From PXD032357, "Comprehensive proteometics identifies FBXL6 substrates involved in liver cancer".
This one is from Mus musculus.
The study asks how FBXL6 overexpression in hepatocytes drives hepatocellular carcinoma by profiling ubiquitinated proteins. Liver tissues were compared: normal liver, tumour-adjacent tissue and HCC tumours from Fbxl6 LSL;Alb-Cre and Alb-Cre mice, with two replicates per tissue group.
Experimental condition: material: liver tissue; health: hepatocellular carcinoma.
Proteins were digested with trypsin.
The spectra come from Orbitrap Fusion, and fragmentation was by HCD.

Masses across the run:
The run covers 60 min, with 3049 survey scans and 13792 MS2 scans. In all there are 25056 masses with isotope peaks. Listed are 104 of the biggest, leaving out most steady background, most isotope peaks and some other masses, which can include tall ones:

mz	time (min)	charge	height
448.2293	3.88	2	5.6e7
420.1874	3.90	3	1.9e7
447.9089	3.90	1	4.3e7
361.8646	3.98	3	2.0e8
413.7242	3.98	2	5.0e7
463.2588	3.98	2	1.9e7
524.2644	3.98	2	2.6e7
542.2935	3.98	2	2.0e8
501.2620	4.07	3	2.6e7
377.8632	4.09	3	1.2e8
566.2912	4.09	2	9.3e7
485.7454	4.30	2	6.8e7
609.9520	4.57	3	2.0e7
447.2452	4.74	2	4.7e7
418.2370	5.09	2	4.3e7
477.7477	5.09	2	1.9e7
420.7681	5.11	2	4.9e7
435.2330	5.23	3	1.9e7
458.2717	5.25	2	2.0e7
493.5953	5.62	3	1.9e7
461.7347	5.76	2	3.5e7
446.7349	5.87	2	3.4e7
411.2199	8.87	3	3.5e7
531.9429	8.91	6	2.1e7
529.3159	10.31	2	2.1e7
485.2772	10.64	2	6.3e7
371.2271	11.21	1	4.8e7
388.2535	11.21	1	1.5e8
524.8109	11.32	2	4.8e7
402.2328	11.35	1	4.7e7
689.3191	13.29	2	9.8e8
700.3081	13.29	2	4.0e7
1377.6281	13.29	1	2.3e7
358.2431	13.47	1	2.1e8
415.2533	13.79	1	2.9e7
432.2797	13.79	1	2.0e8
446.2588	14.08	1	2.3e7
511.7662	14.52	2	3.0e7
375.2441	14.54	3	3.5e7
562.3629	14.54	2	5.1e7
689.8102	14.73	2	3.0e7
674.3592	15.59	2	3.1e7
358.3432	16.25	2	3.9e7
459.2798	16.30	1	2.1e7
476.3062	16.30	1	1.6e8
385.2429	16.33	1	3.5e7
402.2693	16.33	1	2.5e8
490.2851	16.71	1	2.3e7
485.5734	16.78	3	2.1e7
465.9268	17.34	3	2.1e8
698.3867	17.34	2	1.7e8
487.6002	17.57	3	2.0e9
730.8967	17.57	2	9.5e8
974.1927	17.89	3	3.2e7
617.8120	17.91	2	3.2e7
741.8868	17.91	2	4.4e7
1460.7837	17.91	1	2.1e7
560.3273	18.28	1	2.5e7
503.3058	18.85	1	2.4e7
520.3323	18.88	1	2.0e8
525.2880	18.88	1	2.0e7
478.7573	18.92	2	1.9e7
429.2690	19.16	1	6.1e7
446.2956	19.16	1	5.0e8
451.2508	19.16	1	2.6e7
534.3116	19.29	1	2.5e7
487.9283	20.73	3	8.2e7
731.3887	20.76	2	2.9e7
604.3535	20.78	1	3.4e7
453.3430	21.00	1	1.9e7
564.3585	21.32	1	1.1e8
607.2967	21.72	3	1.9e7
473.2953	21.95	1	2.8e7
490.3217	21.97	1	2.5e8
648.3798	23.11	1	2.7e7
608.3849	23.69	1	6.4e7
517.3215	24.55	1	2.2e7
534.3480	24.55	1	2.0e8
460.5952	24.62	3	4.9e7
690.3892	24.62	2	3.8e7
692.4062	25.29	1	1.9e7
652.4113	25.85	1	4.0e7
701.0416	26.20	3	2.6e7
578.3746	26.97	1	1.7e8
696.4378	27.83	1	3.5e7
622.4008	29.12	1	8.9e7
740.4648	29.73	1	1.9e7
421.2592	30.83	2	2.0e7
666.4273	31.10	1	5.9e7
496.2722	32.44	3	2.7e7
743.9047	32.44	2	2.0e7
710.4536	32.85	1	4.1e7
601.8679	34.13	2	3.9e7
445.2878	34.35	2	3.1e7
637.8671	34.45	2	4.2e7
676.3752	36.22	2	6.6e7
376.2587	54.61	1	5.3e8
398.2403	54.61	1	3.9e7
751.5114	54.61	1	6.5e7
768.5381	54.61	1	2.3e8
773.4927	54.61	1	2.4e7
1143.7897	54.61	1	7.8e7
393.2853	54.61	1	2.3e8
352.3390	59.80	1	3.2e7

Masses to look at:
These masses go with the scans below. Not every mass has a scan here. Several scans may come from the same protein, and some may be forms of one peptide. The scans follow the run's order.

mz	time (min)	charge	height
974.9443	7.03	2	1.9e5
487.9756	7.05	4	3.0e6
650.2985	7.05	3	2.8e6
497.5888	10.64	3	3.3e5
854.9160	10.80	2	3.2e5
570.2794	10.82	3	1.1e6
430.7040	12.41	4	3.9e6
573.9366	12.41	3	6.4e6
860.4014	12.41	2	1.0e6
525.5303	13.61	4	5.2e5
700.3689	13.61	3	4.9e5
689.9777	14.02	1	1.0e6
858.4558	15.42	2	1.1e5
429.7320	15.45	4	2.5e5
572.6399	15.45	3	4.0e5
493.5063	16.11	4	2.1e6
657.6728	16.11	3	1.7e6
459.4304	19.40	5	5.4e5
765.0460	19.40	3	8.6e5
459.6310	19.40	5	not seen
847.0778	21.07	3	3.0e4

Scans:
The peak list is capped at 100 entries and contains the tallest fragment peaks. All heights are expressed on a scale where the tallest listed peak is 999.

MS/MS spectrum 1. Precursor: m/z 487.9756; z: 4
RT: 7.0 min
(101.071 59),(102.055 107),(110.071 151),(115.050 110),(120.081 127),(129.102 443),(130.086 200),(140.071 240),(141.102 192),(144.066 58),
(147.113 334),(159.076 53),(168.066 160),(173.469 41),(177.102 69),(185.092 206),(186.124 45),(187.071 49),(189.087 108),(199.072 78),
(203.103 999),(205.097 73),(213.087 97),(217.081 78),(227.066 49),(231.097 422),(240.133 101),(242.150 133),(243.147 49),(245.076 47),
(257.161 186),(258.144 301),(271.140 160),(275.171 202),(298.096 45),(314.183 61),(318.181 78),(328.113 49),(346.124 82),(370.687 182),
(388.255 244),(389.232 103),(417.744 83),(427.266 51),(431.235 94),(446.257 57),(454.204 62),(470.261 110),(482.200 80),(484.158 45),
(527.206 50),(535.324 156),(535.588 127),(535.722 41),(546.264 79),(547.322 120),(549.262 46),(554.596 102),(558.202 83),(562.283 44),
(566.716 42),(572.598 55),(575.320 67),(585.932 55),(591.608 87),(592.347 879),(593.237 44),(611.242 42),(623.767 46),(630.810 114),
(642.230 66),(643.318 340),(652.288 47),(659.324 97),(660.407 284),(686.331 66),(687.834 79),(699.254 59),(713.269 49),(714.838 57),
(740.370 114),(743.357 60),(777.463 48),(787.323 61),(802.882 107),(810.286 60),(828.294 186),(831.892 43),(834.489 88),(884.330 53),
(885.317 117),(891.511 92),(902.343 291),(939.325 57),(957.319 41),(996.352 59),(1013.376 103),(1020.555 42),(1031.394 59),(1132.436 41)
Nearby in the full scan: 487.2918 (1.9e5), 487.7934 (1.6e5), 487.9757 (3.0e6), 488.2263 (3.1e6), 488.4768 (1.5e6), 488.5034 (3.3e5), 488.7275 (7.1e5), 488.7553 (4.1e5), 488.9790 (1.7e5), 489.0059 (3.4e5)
Interpreted peaks: y1 +K (147.113), y2 +Q (275.171), y3 +L (388.255), y4 +F (535.324), y5 +G (592.347), y6 +K(+114.04) (834.489), y6^2 (417.744), y7 +G (891.511), y7^2 (446.257), y8 +E (1020.555), y11^2 +HC(+57.02)G (687.834), b2 +TE (231.097), b3 +D (346.124), b10^2 (558.202), y1-18 (129.102), y1-17 (130.086), y2-18 (257.161), y2-17 (258.144), y5-17 (575.320), y12-17^2 (743.357), b2-18 (213.087), b3-18 (328.113), a2 (203.103), internal GFL (318.181), internal DTQH (482.200), internal HC(+57.02)GE (484.158), internal TQHC(+57.02) (527.206), imm Q (101.071), imm E (102.055), imm H (110.071), imm F (120.081)
Interpretation: TEDTQHC(+57.02)GEGK(+114.04)GFLQK
Estimated confidence: near certain
Could also be: none

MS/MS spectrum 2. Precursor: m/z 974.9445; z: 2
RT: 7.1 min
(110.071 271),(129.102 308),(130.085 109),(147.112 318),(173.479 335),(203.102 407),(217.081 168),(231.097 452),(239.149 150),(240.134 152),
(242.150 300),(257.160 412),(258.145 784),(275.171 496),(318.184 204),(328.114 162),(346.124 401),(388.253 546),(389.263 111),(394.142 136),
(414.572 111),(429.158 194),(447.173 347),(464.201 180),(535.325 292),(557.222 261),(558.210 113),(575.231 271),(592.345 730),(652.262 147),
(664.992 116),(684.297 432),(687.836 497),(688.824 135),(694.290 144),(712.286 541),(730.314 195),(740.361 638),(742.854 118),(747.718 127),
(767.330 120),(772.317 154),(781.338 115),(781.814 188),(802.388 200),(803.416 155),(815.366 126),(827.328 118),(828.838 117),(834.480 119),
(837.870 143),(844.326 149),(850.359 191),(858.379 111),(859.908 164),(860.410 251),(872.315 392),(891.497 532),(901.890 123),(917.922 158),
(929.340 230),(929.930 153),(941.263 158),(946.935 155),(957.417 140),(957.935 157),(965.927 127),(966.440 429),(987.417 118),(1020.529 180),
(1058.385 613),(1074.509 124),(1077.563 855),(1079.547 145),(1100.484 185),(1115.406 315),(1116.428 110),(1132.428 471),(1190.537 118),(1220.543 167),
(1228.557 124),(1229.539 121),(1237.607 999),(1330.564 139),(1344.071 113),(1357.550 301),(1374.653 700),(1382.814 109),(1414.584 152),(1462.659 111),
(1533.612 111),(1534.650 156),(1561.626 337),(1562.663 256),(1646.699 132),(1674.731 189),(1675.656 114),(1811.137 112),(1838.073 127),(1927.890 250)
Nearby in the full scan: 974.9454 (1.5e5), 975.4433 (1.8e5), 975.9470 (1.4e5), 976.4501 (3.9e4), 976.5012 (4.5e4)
Same neutral mass as scan 1, in a different charge state and at about the same time. Shared peaks include that scan's y1, y2, y3, y4, y5, y6, y7 and y11^2.
Interpreted peaks: y1 +K (147.112), y2 +Q (275.171), y3 +L (388.253), y4 +F (535.325), y5 +G (592.345), y6 +K(+114.04) (834.480), y7 +G (891.497), y8 +E (1020.529), y9 +G (1077.563), y10 +C(+57.02) (1237.607), y11 +H (1374.653), y11^2 (687.836), y13^2 +TQ (802.388), y14^2 +D (859.908), b2 +TE (231.097), b3 +D (346.124), b4 +T (447.173), b5 +Q (575.231), b6 +H (712.286), b7 +C(+57.02) (872.315), b8 +G (929.340), b9 +E (1058.385), b10 +G (1115.406), b10^2 (558.210), b11 +K(+114.04) (1357.550), b12 +G (1414.584), b13 +F (1561.626), b14 +L (1674.731), b14^2 (837.870), b15^2 +Q (901.890), y1-18 (129.102), y1-17 (130.085), y2-18 (257.160), y2-17 (258.145), y12-18^2 (742.854), b3-18 (328.114), b4-18 (429.158), b5-18 (557.222), b6-18 (694.290), b13-18^2 (772.317), a2 (203.102), a6 (684.297), a7 (844.326), prec-18^2 (965.927), prec-17^2 (966.440), internal DT (217.081), internal LQ (242.150), imm H (110.071), y14^2 isotope (860.410)
Interpretation: TEDTQHC(+57.02)GEGK(+114.04)GFLQK
Estimated confidence: near certain
Could also be: none

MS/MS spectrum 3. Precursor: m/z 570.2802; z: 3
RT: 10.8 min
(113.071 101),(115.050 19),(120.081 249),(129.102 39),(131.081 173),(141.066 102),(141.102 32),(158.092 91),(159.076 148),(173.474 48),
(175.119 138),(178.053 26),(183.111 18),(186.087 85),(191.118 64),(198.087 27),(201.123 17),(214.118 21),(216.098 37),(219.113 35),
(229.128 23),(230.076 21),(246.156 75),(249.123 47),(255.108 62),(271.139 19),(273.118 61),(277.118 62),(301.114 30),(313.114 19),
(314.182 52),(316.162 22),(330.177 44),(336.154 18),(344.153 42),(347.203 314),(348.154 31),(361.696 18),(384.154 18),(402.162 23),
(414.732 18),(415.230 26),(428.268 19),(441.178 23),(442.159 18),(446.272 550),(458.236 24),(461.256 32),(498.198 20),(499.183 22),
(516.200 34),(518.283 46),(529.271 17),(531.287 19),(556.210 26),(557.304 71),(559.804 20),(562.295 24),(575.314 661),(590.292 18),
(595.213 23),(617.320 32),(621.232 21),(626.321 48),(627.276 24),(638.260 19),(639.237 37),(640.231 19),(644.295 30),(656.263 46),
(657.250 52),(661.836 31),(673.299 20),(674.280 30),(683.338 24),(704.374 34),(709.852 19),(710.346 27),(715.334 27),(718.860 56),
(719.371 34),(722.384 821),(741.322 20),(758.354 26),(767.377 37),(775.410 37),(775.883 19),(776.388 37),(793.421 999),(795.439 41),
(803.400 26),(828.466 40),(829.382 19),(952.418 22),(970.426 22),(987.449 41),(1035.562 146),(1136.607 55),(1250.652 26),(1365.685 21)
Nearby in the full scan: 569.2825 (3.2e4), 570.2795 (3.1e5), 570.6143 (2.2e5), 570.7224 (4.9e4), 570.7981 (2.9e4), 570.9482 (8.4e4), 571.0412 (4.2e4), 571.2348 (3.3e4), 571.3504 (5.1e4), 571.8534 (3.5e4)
Interpreted peaks: y1 +R (175.119), y2 +A (246.156), y3 +T (347.203), y4 +V (446.272), y5 +E (575.314), y6 +F (722.384), y6^2 (361.696), y7 +A (793.421), y8 +K(+114.04) (1035.562), y8^2 (518.283), y9 +T (1136.607), y10 +N (1250.652), y11 +D (1365.685), y11^2 (683.338), y12^2 +A (718.860), y13^2 +N (775.883), b2 +GT (159.076), b3 +N (273.118), b4 +A (344.153), b7 +DNT (674.280), b9 +K(+114.04)A (987.449), y1-17 (158.092), y2-17 (229.128), y3-17 (330.177), y5-18 (557.304), y6-18 (704.374), y7-18 (775.410), y7-17 (776.388), y9-18^2 (559.804), y10-17^2 (617.320), y12-18^2 (709.852), y12-17^2 (710.346), b2-18 (141.066), b3-18 (255.108), b5-17 (442.159), b7-18 (656.263), b7-17 (657.250), b9-17 (970.426), b12-17^2 (673.299), a2 (131.081), a4 (316.162), internal VT-18 (183.111), internal NA (186.087), internal AF-28 (191.118), internal TN-18 (198.087), internal VT (201.123), internal TN (216.098), internal AF (219.113), internal DN (230.076), internal FE-28 (249.123), internal FE (277.118), internal NAD (301.114), internal K(+114.04)A (314.182), internal AFE (348.154), internal TNAD (402.162), internal TK(+114.04)A (415.230), internal NTK(+114.04) (458.236), internal NTK(+114.04)A (529.271), internal TK(+114.04)AF (562.295), internal K(+114.04)AFE (590.292), imm F (120.081)
Interpretation: GTNADNTK(+114.04)AFEVTAR
Estimated confidence: near certain
Could also be: none

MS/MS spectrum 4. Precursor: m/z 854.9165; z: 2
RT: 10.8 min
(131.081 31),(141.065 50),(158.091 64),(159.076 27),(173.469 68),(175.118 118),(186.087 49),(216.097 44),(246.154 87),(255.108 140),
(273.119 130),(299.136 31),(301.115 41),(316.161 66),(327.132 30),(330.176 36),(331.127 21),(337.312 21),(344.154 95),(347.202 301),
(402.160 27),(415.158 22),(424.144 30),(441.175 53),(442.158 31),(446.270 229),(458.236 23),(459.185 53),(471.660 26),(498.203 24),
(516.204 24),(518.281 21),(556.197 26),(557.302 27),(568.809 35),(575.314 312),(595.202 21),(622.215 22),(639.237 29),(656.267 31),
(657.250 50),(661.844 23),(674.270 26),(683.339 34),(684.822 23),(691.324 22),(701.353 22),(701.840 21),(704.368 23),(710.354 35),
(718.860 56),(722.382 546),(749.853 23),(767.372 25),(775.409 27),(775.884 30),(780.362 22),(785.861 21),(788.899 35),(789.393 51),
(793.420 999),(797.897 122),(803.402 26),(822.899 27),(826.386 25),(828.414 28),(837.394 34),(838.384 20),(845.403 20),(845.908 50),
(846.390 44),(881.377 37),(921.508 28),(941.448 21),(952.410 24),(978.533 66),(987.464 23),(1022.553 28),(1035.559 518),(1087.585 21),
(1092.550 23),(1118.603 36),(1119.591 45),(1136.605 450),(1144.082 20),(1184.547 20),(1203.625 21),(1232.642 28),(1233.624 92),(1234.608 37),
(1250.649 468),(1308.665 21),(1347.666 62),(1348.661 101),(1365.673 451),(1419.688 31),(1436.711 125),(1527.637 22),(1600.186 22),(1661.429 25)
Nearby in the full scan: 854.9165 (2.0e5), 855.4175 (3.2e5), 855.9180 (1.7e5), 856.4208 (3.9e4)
The same neutral mass as scan 3, at another charge and at about the same time. Recurring here: that scan's y8, y8^2, y9, y10, y11, y11^2, y12^2 and y13^2.
Interpreted peaks: y1 +R (175.118), y2 +A (246.154), y3 +T (347.202), y4 +V (446.270), y5 +E (575.314), y6 +F (722.382), y7 +A (793.420), y8 +K(+114.04) (1035.559), y8^2 (518.281), y9 +T (1136.605), y9^2 (568.809), y10 +N (1250.649), y11 +D (1365.673), y11^2 (683.339), y12 +A (1436.711), y12^2 (718.860), y13^2 +N (775.884), b2 +GT (159.076), b3 +N (273.119), b4 +A (344.154), b5 +D (459.185), b7 +NT (674.270), y1-17 (158.091), y3-17 (330.176), y5-18 (557.302), y6-18 (704.368), y7-18 (775.409), y9-18 (1118.603), y9-17 (1119.591), y10-18 (1232.642), y10-17 (1233.624), y11-18 (1347.666), y11-17 (1348.661), y12-17 (1419.688), y12-17^2 (710.354), y13-17^2 (767.372), b2-18 (141.065), b3-18 (255.108), b4-17 (327.132), b5-18 (441.175), b5-17 (442.158), b6-17 (556.197), b7-18 (656.267), b7-17 (657.250), a2 (131.081), a4 (316.161), prec-18^2 (845.908), prec-17^2 (846.390), internal NA (186.087), internal TN (216.097), internal NAD (301.115), internal DNT (331.127), internal TNAD (402.160), internal NADN (415.158), internal NTK(+114.04) (458.236)
Interpretation: GTNADNTK(+114.04)AFEVTAR
Estimated confidence: near certain
Could also be: none

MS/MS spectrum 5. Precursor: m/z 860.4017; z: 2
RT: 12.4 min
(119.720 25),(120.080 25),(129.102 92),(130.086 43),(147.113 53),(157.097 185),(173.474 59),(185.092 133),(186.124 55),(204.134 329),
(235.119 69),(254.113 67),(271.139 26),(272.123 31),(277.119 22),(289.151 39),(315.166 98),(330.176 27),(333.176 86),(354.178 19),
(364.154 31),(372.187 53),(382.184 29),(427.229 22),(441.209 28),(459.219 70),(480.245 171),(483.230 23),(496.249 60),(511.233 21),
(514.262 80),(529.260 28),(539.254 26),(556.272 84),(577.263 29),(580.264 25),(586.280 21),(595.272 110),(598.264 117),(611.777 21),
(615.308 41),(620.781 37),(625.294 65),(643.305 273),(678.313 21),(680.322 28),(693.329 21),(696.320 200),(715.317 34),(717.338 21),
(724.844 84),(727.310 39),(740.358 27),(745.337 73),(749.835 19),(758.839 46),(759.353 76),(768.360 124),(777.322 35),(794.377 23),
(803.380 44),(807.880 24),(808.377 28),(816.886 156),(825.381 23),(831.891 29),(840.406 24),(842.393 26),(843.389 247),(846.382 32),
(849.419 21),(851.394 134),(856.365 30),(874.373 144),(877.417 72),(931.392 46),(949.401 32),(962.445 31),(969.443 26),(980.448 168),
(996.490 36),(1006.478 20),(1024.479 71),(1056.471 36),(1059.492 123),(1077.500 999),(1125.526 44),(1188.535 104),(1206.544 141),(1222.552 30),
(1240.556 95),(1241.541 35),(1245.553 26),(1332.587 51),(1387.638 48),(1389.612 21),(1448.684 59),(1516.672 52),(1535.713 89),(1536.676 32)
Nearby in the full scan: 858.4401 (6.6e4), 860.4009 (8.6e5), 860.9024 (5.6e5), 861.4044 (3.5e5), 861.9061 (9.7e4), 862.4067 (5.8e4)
Interpreted peaks: y1 +K (147.113), y2 +G (204.134), y3 +E (333.176), y4 +F (480.245), y5 +D (595.272), y6 +T (696.320), y7 +F (843.389), y8 +H (980.448), y9 +P (1077.500), y9^2 (539.254), y10 +E (1206.544), y11 +K(+114.04) (1448.684), y11^2 (724.844), y12 +S (1535.713), y12^2 (768.360), y13^2 +P (816.886), b2 +SP (185.092), b3 +S (272.123), b4 +K(+114.04) (514.262), b5 +E (643.305), b6 +P (740.358), b7 +H (877.417), b8 +F (1024.479), b9 +T (1125.526), b10 +D (1240.556), b10^2 (620.781), b11 +F (1387.638), b12 +E (1516.672), b12^2 (758.839), y1-18 (129.102), y1-17 (130.086), y2-18 (186.124), y3-18 (315.166), y5-18 (577.263), y6-18 (678.313), y7-18 (825.381), y8-18 (962.445), y9-18 (1059.492), y10-18 (1188.535), y12-18^2 (759.353), y13-18^2 (807.880), y13-17^2 (808.377), b3-18 (254.113), b4-18 (496.249), b5-18 (625.294), b8-18 (1006.478), b10-18 (1222.552), b10-18^2 (611.777), b12-18^2 (749.835), a2 (157.097), a5 (615.308), a7 (849.419), a8 (996.490), prec-18^2 (851.394), internal PH (235.119), internal FE (277.119), internal SK(+114.04) (330.176), internal K(+114.04)E-18 (354.178), internal K(+114.04)E (372.187), internal PHF (382.184), internal PSK(+114.04) (427.229), internal SK(+114.04)E-18 (441.209), internal SK(+114.04)E (459.219), internal EPHF (511.233), internal PSK(+114.04)E (556.272), internal PHFTD (598.264), imm F (120.080)
Interpretation: SPSK(+114.04)EPHFTDFEGK
Estimated confidence: near certain
Could also be: none

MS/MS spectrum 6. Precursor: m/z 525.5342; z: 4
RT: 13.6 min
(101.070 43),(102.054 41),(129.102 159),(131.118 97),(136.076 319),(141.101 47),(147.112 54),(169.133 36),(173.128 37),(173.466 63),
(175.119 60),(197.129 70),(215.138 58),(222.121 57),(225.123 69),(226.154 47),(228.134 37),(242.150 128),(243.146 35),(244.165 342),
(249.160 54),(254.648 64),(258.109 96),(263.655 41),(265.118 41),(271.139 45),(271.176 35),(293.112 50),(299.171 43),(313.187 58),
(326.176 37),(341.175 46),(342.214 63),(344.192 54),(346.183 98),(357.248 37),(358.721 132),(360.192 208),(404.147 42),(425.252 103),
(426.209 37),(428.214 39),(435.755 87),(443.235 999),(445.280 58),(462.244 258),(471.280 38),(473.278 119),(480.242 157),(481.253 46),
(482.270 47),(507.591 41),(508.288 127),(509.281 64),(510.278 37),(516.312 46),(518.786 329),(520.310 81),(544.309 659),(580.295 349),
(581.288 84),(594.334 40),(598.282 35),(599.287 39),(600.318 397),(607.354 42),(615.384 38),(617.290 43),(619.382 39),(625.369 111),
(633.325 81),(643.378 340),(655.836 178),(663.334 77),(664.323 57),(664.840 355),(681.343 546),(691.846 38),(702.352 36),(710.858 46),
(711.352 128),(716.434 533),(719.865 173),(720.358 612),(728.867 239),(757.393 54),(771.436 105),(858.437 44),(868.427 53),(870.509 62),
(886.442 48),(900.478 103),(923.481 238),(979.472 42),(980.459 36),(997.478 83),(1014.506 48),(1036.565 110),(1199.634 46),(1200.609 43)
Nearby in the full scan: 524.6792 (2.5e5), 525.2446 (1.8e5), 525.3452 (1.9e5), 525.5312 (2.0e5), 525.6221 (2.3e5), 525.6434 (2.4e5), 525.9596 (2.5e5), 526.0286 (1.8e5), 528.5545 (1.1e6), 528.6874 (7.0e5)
Interpreted peaks: y1 +R (175.119), y3 +GN (346.183), y4 +P (443.235), y4^2 (222.121), y5 +H (580.295), y6 +T (681.343), y6^2 (341.175), y7 +K(+114.04) (923.481), y7^2 (462.244), y8 +L (1036.565), y8^2 (518.786), y9 +Y (1199.634), y9^2 (600.318), y10^2 +E (664.840), y11^2 +Q (728.867), b3 +KAA (271.176), b4 +A (342.214), b6 +TT (544.309), b7 +V (643.378), b8 +Q (771.436), b9 +E (900.478), y4-17 (426.209), y6-18 (663.334), y6-17 (664.323), y8-17^2 (510.278), y10-18^2 (655.836), y11-18^2 (719.865), y11-17^2 (720.358), b5-18 (425.252), b6-18^2 (263.655), b7-18 (625.369), b7-18^2 (313.187), a6 (516.312), a7 (615.384), internal VQ (228.134), internal QE (258.109), internal EY-28 (265.118), internal EY (293.112), internal K(+114.04)T (344.192), internal K(+114.04)TH (481.253), internal LK(+114.04)TH (594.334), imm Q (101.070), imm E (102.054), imm Y (136.076)
Interpretation: KAAATTVQEYLK(+114.04)THPGNR
Estimated confidence: very likely
Could also be: none

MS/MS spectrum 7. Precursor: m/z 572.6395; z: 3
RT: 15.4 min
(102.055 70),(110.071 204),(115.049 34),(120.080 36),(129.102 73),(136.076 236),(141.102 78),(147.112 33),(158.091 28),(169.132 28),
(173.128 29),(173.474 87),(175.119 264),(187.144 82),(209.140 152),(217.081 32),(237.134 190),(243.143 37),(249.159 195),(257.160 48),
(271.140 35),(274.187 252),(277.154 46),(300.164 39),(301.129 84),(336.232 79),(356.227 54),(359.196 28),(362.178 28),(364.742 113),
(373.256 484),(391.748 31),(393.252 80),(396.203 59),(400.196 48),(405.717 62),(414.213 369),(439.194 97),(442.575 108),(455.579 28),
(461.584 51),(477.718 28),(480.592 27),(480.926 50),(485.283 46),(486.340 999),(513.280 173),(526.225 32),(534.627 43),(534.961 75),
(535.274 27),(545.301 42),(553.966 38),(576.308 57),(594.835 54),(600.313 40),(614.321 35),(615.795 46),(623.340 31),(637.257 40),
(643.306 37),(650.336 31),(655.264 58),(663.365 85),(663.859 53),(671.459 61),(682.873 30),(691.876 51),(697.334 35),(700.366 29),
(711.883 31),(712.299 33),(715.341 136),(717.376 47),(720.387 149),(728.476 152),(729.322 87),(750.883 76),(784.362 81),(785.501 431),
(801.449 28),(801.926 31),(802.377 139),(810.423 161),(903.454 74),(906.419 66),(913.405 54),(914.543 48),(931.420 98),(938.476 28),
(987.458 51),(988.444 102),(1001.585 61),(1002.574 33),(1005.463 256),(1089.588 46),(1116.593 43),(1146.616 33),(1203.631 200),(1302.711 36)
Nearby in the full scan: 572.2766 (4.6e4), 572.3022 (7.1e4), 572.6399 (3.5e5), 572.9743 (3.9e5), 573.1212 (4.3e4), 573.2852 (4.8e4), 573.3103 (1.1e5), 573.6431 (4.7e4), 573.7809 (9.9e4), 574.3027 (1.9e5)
Interpreted peaks: y1 +R (175.119), y2 +V (274.187), y3 +V (373.256), y4 +L (486.340), y5 +K(+114.04) (728.476), y5^2 (364.742), y6 +G (785.501), y6^2 (393.252), y7 +E (914.543), y8 +S (1001.585), y9 +D (1116.593), y10 +S (1203.631), y11 +V (1302.711), y12^2 +H (720.387), y12^3 (480.592), y13^2 +Y (801.926), b2 +LY (277.154), b3 +H (414.213), b4 +V (513.280), b5 +S (600.313), b6 +D (715.341), b7 +S (802.377), b8 +E (931.420), b9 +G (988.444), b10^2 +K(+114.04) (615.795), y1-17 (158.091), y2-17 (257.160), y3-17 (356.227), y12-17^2 (711.883), b3-18 (396.203), b6-18 (697.334), b7-18 (784.362), b8-18 (913.405), a2 (249.159), a4 (485.283), internal HV-28 (209.140), internal SE (217.081), internal HV (237.134), internal GK(+114.04) (300.164), internal YH (301.129), internal YHV (400.196), internal HVSD (439.194), imm E (102.055), imm H (110.071), imm Y (136.076)
Interpretation: LYHVSDSEGK(+114.04)LVVR
Estimated confidence: near certain
Could also be: none

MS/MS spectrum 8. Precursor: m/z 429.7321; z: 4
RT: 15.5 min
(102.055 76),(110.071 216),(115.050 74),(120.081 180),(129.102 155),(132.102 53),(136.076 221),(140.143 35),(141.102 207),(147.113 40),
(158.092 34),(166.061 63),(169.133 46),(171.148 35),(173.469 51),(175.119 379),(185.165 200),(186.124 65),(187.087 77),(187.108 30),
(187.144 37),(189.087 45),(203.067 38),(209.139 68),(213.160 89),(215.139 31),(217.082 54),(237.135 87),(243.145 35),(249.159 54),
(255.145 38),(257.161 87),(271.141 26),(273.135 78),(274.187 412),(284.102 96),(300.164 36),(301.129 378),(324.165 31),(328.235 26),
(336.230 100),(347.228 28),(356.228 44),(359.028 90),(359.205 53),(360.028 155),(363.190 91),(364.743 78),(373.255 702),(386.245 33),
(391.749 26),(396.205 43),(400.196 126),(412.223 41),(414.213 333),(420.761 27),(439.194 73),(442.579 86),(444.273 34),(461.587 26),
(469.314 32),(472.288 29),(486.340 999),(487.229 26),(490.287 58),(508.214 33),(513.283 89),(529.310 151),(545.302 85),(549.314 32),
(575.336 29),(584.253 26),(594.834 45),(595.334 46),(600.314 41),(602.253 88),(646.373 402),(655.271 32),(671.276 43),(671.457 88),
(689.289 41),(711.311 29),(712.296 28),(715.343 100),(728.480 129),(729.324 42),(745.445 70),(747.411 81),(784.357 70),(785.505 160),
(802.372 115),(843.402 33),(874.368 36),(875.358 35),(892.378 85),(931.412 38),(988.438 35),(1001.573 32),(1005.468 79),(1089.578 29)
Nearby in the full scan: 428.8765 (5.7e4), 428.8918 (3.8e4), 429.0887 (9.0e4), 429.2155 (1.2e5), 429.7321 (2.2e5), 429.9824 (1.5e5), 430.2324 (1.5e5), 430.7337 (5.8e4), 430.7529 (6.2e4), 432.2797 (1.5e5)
The same neutral mass as scan 7, at another charge and at about the same time. Recurring here: scan 7's y1, y2, y3, y4, y5, y5^2, y6 and y8.
Interpreted peaks: y1 +R (175.119), y2 +V (274.187), y3 +V (373.255), y4 +L (486.340), y5 +K(+114.04) (728.480), y5^2 (364.743), y6 +G (785.505), y8 +SE (1001.573), b3 +LYH (414.213), b4 +V (513.283), b5 +S (600.314), b6 +D (715.343), b7 +S (802.372), b8 +E (931.412), b9 +G (988.438), y1-17 (158.092), y2-17 (257.161), y3-17 (356.228), y4-17 (469.314), b3-18 (396.205), b7-18 (784.357), a2 (249.159), internal LV-28 (185.165), internal VS (187.108), internal SE-28 (189.087), internal SD (203.067), internal HV-28 (209.139), internal LV (213.160), internal SE (217.082), internal HV (237.135), internal YH-28 (273.135), internal GK(+114.04) (300.164), internal YH (301.129), internal HVS (324.165), internal YHV (400.196), internal HVSD (439.194), internal YHVS (487.229), imm E (102.055), imm H (110.071), imm Y (136.076)
Interpretation: LYHVSDSEGK(+114.04)LVVR
Estimated confidence: near certain
Could also be: none

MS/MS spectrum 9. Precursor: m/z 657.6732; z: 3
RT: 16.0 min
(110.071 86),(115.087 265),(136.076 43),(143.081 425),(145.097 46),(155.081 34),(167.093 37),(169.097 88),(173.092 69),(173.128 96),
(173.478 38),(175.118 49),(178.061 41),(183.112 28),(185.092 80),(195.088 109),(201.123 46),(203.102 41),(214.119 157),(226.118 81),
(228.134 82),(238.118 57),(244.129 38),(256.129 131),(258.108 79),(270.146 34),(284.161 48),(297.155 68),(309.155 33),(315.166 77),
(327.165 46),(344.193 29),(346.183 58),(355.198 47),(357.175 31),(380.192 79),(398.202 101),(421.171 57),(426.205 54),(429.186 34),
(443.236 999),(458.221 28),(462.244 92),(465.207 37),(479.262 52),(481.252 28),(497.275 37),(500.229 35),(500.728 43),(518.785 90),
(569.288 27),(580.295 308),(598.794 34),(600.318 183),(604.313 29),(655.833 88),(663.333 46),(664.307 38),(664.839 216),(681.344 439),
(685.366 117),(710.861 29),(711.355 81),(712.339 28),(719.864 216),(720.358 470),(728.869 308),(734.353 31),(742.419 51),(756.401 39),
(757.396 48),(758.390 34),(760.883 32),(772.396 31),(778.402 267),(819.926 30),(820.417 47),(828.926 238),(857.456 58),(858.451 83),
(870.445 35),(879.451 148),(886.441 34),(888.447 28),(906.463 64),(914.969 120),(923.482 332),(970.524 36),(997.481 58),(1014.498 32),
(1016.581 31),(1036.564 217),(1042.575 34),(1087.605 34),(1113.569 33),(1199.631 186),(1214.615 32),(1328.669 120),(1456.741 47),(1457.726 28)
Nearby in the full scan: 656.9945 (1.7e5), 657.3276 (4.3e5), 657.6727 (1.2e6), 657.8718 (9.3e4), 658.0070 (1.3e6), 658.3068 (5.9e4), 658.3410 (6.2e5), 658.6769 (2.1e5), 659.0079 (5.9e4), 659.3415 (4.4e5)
Compared with scan 6, the neutral mass is about 128.11 Da lighter. The peaks in common include scan 6's y7, y7^2, y8, y8^2, y9, y9^2, y10^2 and y11^2.
Interpreted peaks: y1 +R (175.118), y3 +GN (346.183), y4 +P (443.236), y5 +H (580.295), y6 +T (681.344), y7 +K(+114.04) (923.482), y7^2 (462.244), y8 +L (1036.564), y8^2 (518.785), y9 +Y (1199.631), y9^2 (600.318), y10 +E (1328.669), y10^2 (664.839), y11 +Q (1456.741), y11^2 (728.869), y12^2 +V (778.402), y13^2 +T (828.926), y14^2 +T (879.451), y15^2 +A (914.969), b2 +AA (143.081), b3 +A (214.119), b4 +T (315.166), y4-17 (426.205), y6-18 (663.333), y10-18^2 (655.833), y11-18^2 (719.864), y11-17^2 (720.358), y13-18^2 (819.926), y13-17^2 (820.417), y14-18^2 (870.445), b4-18 (297.155), b5-18 (398.202), b6-18 (497.275), a2 (115.087), internal AT-28 (145.097), internal PG (155.081), internal AT (173.092), internal TV-28 (173.128), internal TV-18 (183.112), internal TT-18 (185.092), internal TV (201.123), internal TT (203.102), internal AAT-18 (226.118), internal VQ (228.134), internal AAT (244.129), internal QE (258.108), internal K(+114.04)T (344.193), internal VQE (357.175), internal QEY (421.171), internal TVQE (458.221), internal K(+114.04)TH (481.252), imm H (110.071), imm Y (136.076)
Interpretation: AAATTVQEYLK(+114.04)THPGNR
Estimated confidence: near certain
Could also be: none

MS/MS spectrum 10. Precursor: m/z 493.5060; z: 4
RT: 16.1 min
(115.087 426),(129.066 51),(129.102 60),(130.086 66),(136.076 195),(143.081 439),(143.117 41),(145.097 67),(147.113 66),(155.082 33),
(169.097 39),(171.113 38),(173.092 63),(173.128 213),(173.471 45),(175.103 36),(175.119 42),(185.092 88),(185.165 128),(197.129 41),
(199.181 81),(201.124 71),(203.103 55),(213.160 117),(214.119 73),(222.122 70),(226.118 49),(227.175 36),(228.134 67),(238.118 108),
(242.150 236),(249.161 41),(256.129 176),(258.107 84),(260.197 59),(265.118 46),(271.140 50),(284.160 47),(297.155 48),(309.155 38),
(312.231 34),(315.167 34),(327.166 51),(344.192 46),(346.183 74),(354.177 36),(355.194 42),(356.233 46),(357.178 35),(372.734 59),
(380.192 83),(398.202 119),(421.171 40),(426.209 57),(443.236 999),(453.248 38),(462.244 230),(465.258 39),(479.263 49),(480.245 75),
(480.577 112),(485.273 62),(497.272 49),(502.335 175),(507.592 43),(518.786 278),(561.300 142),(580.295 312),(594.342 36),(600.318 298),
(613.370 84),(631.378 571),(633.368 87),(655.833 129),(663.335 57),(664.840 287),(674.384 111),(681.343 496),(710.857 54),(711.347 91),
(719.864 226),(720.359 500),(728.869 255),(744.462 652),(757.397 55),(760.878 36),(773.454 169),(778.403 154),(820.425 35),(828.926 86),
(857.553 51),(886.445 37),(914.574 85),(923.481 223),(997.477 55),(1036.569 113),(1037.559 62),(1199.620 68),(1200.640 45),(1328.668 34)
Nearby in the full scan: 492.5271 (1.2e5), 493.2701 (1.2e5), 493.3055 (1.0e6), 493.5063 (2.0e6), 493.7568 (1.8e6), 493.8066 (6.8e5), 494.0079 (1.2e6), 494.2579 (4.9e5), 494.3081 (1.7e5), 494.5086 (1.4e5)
Same neutral mass as scan 9, in a different charge state and at about the same time. Recurring here: scan 9's y8^2, y9, y9^2, y10, y10^2, y11^2, y12^2 and y13^2.
Interpreted peaks: y1 +R (175.119), y3 +GN (346.183), y4 +P (443.236), y4^2 (222.122), y5 +H (580.295), y6 +T (681.343), y7 +K(+114.04) (923.481), y7^2 (462.244), y8 +L (1036.569), y8^2 (518.786), y9 +Y (1199.620), y9^2 (600.318), y10 +E (1328.668), y10^2 (664.840), y11^2 +Q (728.869), y12^2 +V (778.403), y13^2 +T (828.926), b2 +AA (143.081), b3 +A (214.119), b4 +T (315.167), y4-17 (426.209), y6-18 (663.335), y10-18^2 (655.833), y11-18^2 (719.864), y11-17^2 (720.359), b4-18 (297.155), b5-18 (398.202), b6-18 (497.272), a2 (115.087), internal AT-28 (145.097), internal PG (155.082), internal AT (173.092), internal TV-28 (173.128), internal TT-18 (185.092), internal TV (201.124), internal TT (203.103), internal VQ (228.134), internal QE (258.107), internal K(+114.04)T (344.192), internal VQE (357.178), internal QEY (421.171), imm Y (136.076)
Interpretation: AAATTVQEYLK(+114.04)THPGNR
Estimated confidence: near certain
Could also be: none

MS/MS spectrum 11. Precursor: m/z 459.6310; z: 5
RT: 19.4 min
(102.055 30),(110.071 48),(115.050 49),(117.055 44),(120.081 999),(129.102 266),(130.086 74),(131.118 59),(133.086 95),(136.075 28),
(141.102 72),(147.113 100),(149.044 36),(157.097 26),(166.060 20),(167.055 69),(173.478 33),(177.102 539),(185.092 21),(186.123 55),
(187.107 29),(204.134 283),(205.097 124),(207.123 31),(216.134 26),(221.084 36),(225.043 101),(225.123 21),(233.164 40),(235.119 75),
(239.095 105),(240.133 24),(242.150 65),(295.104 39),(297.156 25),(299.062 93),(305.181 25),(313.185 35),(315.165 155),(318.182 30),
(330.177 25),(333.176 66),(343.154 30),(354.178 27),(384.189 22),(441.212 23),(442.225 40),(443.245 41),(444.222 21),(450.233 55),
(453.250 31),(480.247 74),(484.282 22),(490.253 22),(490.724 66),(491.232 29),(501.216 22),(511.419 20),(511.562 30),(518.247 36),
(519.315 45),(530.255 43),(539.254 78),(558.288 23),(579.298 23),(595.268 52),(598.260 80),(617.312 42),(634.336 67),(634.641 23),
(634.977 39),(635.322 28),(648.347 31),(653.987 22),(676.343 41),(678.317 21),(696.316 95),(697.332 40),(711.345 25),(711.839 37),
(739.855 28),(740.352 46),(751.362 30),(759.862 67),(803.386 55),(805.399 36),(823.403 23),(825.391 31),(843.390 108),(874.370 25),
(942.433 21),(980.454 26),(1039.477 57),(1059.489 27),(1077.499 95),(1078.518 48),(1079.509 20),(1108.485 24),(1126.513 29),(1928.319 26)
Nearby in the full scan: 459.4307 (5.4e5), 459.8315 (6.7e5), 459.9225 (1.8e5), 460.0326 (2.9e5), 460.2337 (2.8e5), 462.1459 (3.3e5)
Interpreted peaks: y1 +K (147.113), y2 +G (204.134), y3 +E (333.176), y4 +F (480.247), y5 +D (595.268), y6 +T (696.316), y7 +F (843.390), y8 +H (980.454), y8^2 (490.724), y9 +P (1077.499), y9^2 (539.254), y12^2 +SKE (711.345), y13^2 +P (759.862), y14^2 +S (803.386), b2 +GF (205.097), b3 +L (318.182), b17^3 (697.332), y1-18 (129.102), y1-17 (130.086), y2-18 (186.123), y2-17 (187.107), y3-18 (315.165), y6-18 (678.317), y7-18 (825.391), y9-18 (1059.489), y9-18^2 (530.255), y13-17^2 (751.362), b11-18^2 (648.347), a2 (177.102), internal SP-28 (157.097), internal SP (185.092), internal PH-28 (207.123), internal SK (216.134), internal PH (235.119), internal LQ (242.150), internal PSK (313.185), internal K(+114.04)S (330.177), internal PHFTD (598.260), internal PSKEPH (676.343), imm E (102.055), imm H (110.071), imm F (120.081)
Interpretation: GFLQK(+114.04)SPSKEPHFTDFEGK isolated at M+1
Estimated confidence: near certain
Could also be: none

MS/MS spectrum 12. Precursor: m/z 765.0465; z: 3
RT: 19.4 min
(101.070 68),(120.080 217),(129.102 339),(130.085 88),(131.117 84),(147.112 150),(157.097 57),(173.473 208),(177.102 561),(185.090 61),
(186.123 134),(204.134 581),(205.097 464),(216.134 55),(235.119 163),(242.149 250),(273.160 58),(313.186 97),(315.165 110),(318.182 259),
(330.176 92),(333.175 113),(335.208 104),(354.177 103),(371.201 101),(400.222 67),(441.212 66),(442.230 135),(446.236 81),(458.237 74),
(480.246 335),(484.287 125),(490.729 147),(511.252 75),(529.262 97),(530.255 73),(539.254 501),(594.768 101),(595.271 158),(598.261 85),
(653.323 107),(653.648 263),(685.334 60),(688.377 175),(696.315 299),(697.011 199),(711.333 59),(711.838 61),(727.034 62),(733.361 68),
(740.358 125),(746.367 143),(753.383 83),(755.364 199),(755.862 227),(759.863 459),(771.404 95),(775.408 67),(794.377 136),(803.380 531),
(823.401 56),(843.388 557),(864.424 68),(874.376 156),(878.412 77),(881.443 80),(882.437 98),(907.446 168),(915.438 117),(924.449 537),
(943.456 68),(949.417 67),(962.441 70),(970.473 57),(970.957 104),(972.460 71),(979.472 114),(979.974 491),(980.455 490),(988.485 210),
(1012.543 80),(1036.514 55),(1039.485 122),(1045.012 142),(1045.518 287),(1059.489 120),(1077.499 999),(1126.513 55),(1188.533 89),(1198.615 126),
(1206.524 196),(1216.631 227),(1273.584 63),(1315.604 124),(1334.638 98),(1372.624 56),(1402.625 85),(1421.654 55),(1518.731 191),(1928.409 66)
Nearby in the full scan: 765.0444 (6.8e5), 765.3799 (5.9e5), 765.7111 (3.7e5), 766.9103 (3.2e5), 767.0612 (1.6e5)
Against scan 5, the neutral mass is about 573.33 Da heavier. Recurring here: scan 5's y3, y4, y5, y6, y7, y8, y9 and y9^2. Shifted by that mass, divided by the ion's charge: scan 5's b5 to 1216.631 (b10 here), b10^2 to 907.446 (b15^2 here).
Interpreted peaks: y1 +K (147.112), y2 +G (204.134), y3 +E (333.175), y4 +F (480.246), y5 +D (595.271), y6 +T (696.315), y7 +F (843.388), y8 +H (980.455), y8^2 (490.729), y9 +P (1077.499), y9^2 (539.254), y11 +KE (1334.638), y12 +S (1421.654), y12^2 (711.333), y13 +P (1518.731), y13^2 (759.863), y14^2 +S (803.380), y15^2 +K(+114.04) (924.449), y16^2 +Q (988.485), y17^2 +L (1045.012), y17^3 (697.011), b2 +GF (205.097), b3 +L (318.182), b4 +Q (446.236), b5 +K(+114.04) (688.377), b6 +S (775.408), b10 (1216.631), b15^2 (907.446), y1-18 (129.102), y1-17 (130.085), y2-18 (186.123), y3-18 (315.165), y8-18 (962.441), y9-18 (1059.489), y9-18^2 (530.255), y10-18 (1188.533), y10-18^2 (594.768), y14-18^2 (794.377), y15-18^2 (915.438), y16-18^2 (979.472), y16-17^2 (979.974), b10-18 (1198.615), b16-17^2 (972.460), a2 (177.102), internal SP-28 (157.097), internal SP (185.090), internal SK (216.134), internal PH (235.119), internal LQ (242.149), internal PSK (313.186), internal K(+114.04)S (330.176), internal QK(+114.04) (371.201), internal SPSK (400.222), internal PSKE (442.230), internal QK(+114.04)S (458.237), internal LQK(+114.04) (484.287), internal PHFTD (598.261), imm Q (101.070), imm F (120.080), y12^2 isotope (711.838), y17^2 isotope (1045.518)
Interpretation: GFLQK(+114.04)SPSKEPHFTDFEGK
Estimated confidence: near certain
Could also be: none

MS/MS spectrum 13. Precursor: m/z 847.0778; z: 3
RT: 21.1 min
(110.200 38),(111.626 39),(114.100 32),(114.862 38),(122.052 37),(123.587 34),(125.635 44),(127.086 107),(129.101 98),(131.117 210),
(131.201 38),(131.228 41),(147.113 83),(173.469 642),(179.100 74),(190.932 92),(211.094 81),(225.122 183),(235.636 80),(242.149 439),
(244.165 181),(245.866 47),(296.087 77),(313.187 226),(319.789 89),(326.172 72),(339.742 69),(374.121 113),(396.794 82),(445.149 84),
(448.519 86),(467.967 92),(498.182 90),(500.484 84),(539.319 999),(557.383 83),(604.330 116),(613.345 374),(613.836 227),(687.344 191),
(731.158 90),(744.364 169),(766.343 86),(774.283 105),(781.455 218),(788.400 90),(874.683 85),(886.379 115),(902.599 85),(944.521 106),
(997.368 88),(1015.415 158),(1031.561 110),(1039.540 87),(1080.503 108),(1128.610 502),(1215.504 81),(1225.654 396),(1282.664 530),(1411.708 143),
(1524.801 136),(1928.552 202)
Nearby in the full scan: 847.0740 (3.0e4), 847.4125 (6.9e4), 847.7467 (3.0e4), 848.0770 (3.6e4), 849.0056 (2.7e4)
Interpreted peaks: y1 +K (147.113), y2 +P (244.165), y5 +PPT (539.319), y6 +K(+114.04) (781.455), y7 +Y (944.521), y8 +S (1031.561), y9 +P (1128.610), y10 +P (1225.654), y11 +G (1282.664), y12 +E (1411.708), y13 +L (1524.801), b2 +LQ (242.149), b3 +A (313.187), b8 (886.379), b9 +E (1015.415), y1-18 (129.101), y10-18^2 (604.330), b2-17 (225.122), internal DEE (374.121), internal PPSYK(+114.04) (687.344)
Interpretation: LQAADEEEELEGPPSYK(+114.04)PPTPK
Estimated confidence: near certain
Could also be: none

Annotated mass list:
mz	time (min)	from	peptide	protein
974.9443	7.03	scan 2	TEDTQHC(+57.02)GEGK(+114.04)GFLQK	Slc38a3
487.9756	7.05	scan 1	TEDTQHC(+57.02)GEGK(+114.04)GFLQK	Slc38a3
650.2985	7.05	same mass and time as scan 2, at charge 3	TEDTQHC(+57.02)GEGK(+114.04)GFLQK	Slc38a3
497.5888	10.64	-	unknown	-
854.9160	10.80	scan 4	GTNADNTK(+114.04)AFEVTAR	Vil1
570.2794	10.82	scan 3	GTNADNTK(+114.04)AFEVTAR	Vil1
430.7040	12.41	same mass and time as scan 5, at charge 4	SPSK(+114.04)EPHFTDFEGK	Slc38a3
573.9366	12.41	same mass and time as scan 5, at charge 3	SPSK(+114.04)EPHFTDFEGK	Slc38a3
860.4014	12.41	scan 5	SPSK(+114.04)EPHFTDFEGK	Slc38a3
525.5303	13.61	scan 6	KAAATTVQEYLK(+114.04)THPGNR	Vil1
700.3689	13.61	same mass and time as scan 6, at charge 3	KAAATTVQEYLK(+114.04)THPGNR	Vil1
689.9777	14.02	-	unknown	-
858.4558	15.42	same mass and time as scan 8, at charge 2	LYHVSDSEGK(+114.04)LVVR	Vil1
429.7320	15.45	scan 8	LYHVSDSEGK(+114.04)LVVR	Vil1
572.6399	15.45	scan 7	LYHVSDSEGK(+114.04)LVVR	Vil1
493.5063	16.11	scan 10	AAATTVQEYLK(+114.04)THPGNR	Vil1
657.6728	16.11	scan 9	AAATTVQEYLK(+114.04)THPGNR	Vil1
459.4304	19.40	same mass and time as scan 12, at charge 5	GFLQK(+114.04)SPSKEPHFTDFEGK	Slc38a3
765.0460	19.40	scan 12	GFLQK(+114.04)SPSKEPHFTDFEGK	Slc38a3
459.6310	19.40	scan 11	GFLQK(+114.04)SPSKEPHFTDFEGK isolated at M+1	Slc38a3
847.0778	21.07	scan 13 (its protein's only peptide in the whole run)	LQAADEEEELEGPPSYK(+114.04)PPTPK	Nectin2 (rests on one peptide)

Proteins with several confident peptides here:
- Scans 1, 2, 5, 11 and 12: 3 peptides of Sodium-coupled neutral amino acid transporter 3 (Slc38a3, Q9DCP2). These scans cover residues 35-64 of its 505 residues.
- Scans 3, 4, 6, 7, 8, 9 and 10: 4 peptides of Villin-1 (Vil1, Q62468). These scans cover residues 255-268, 522-536 and 672-689 of its 827 residues.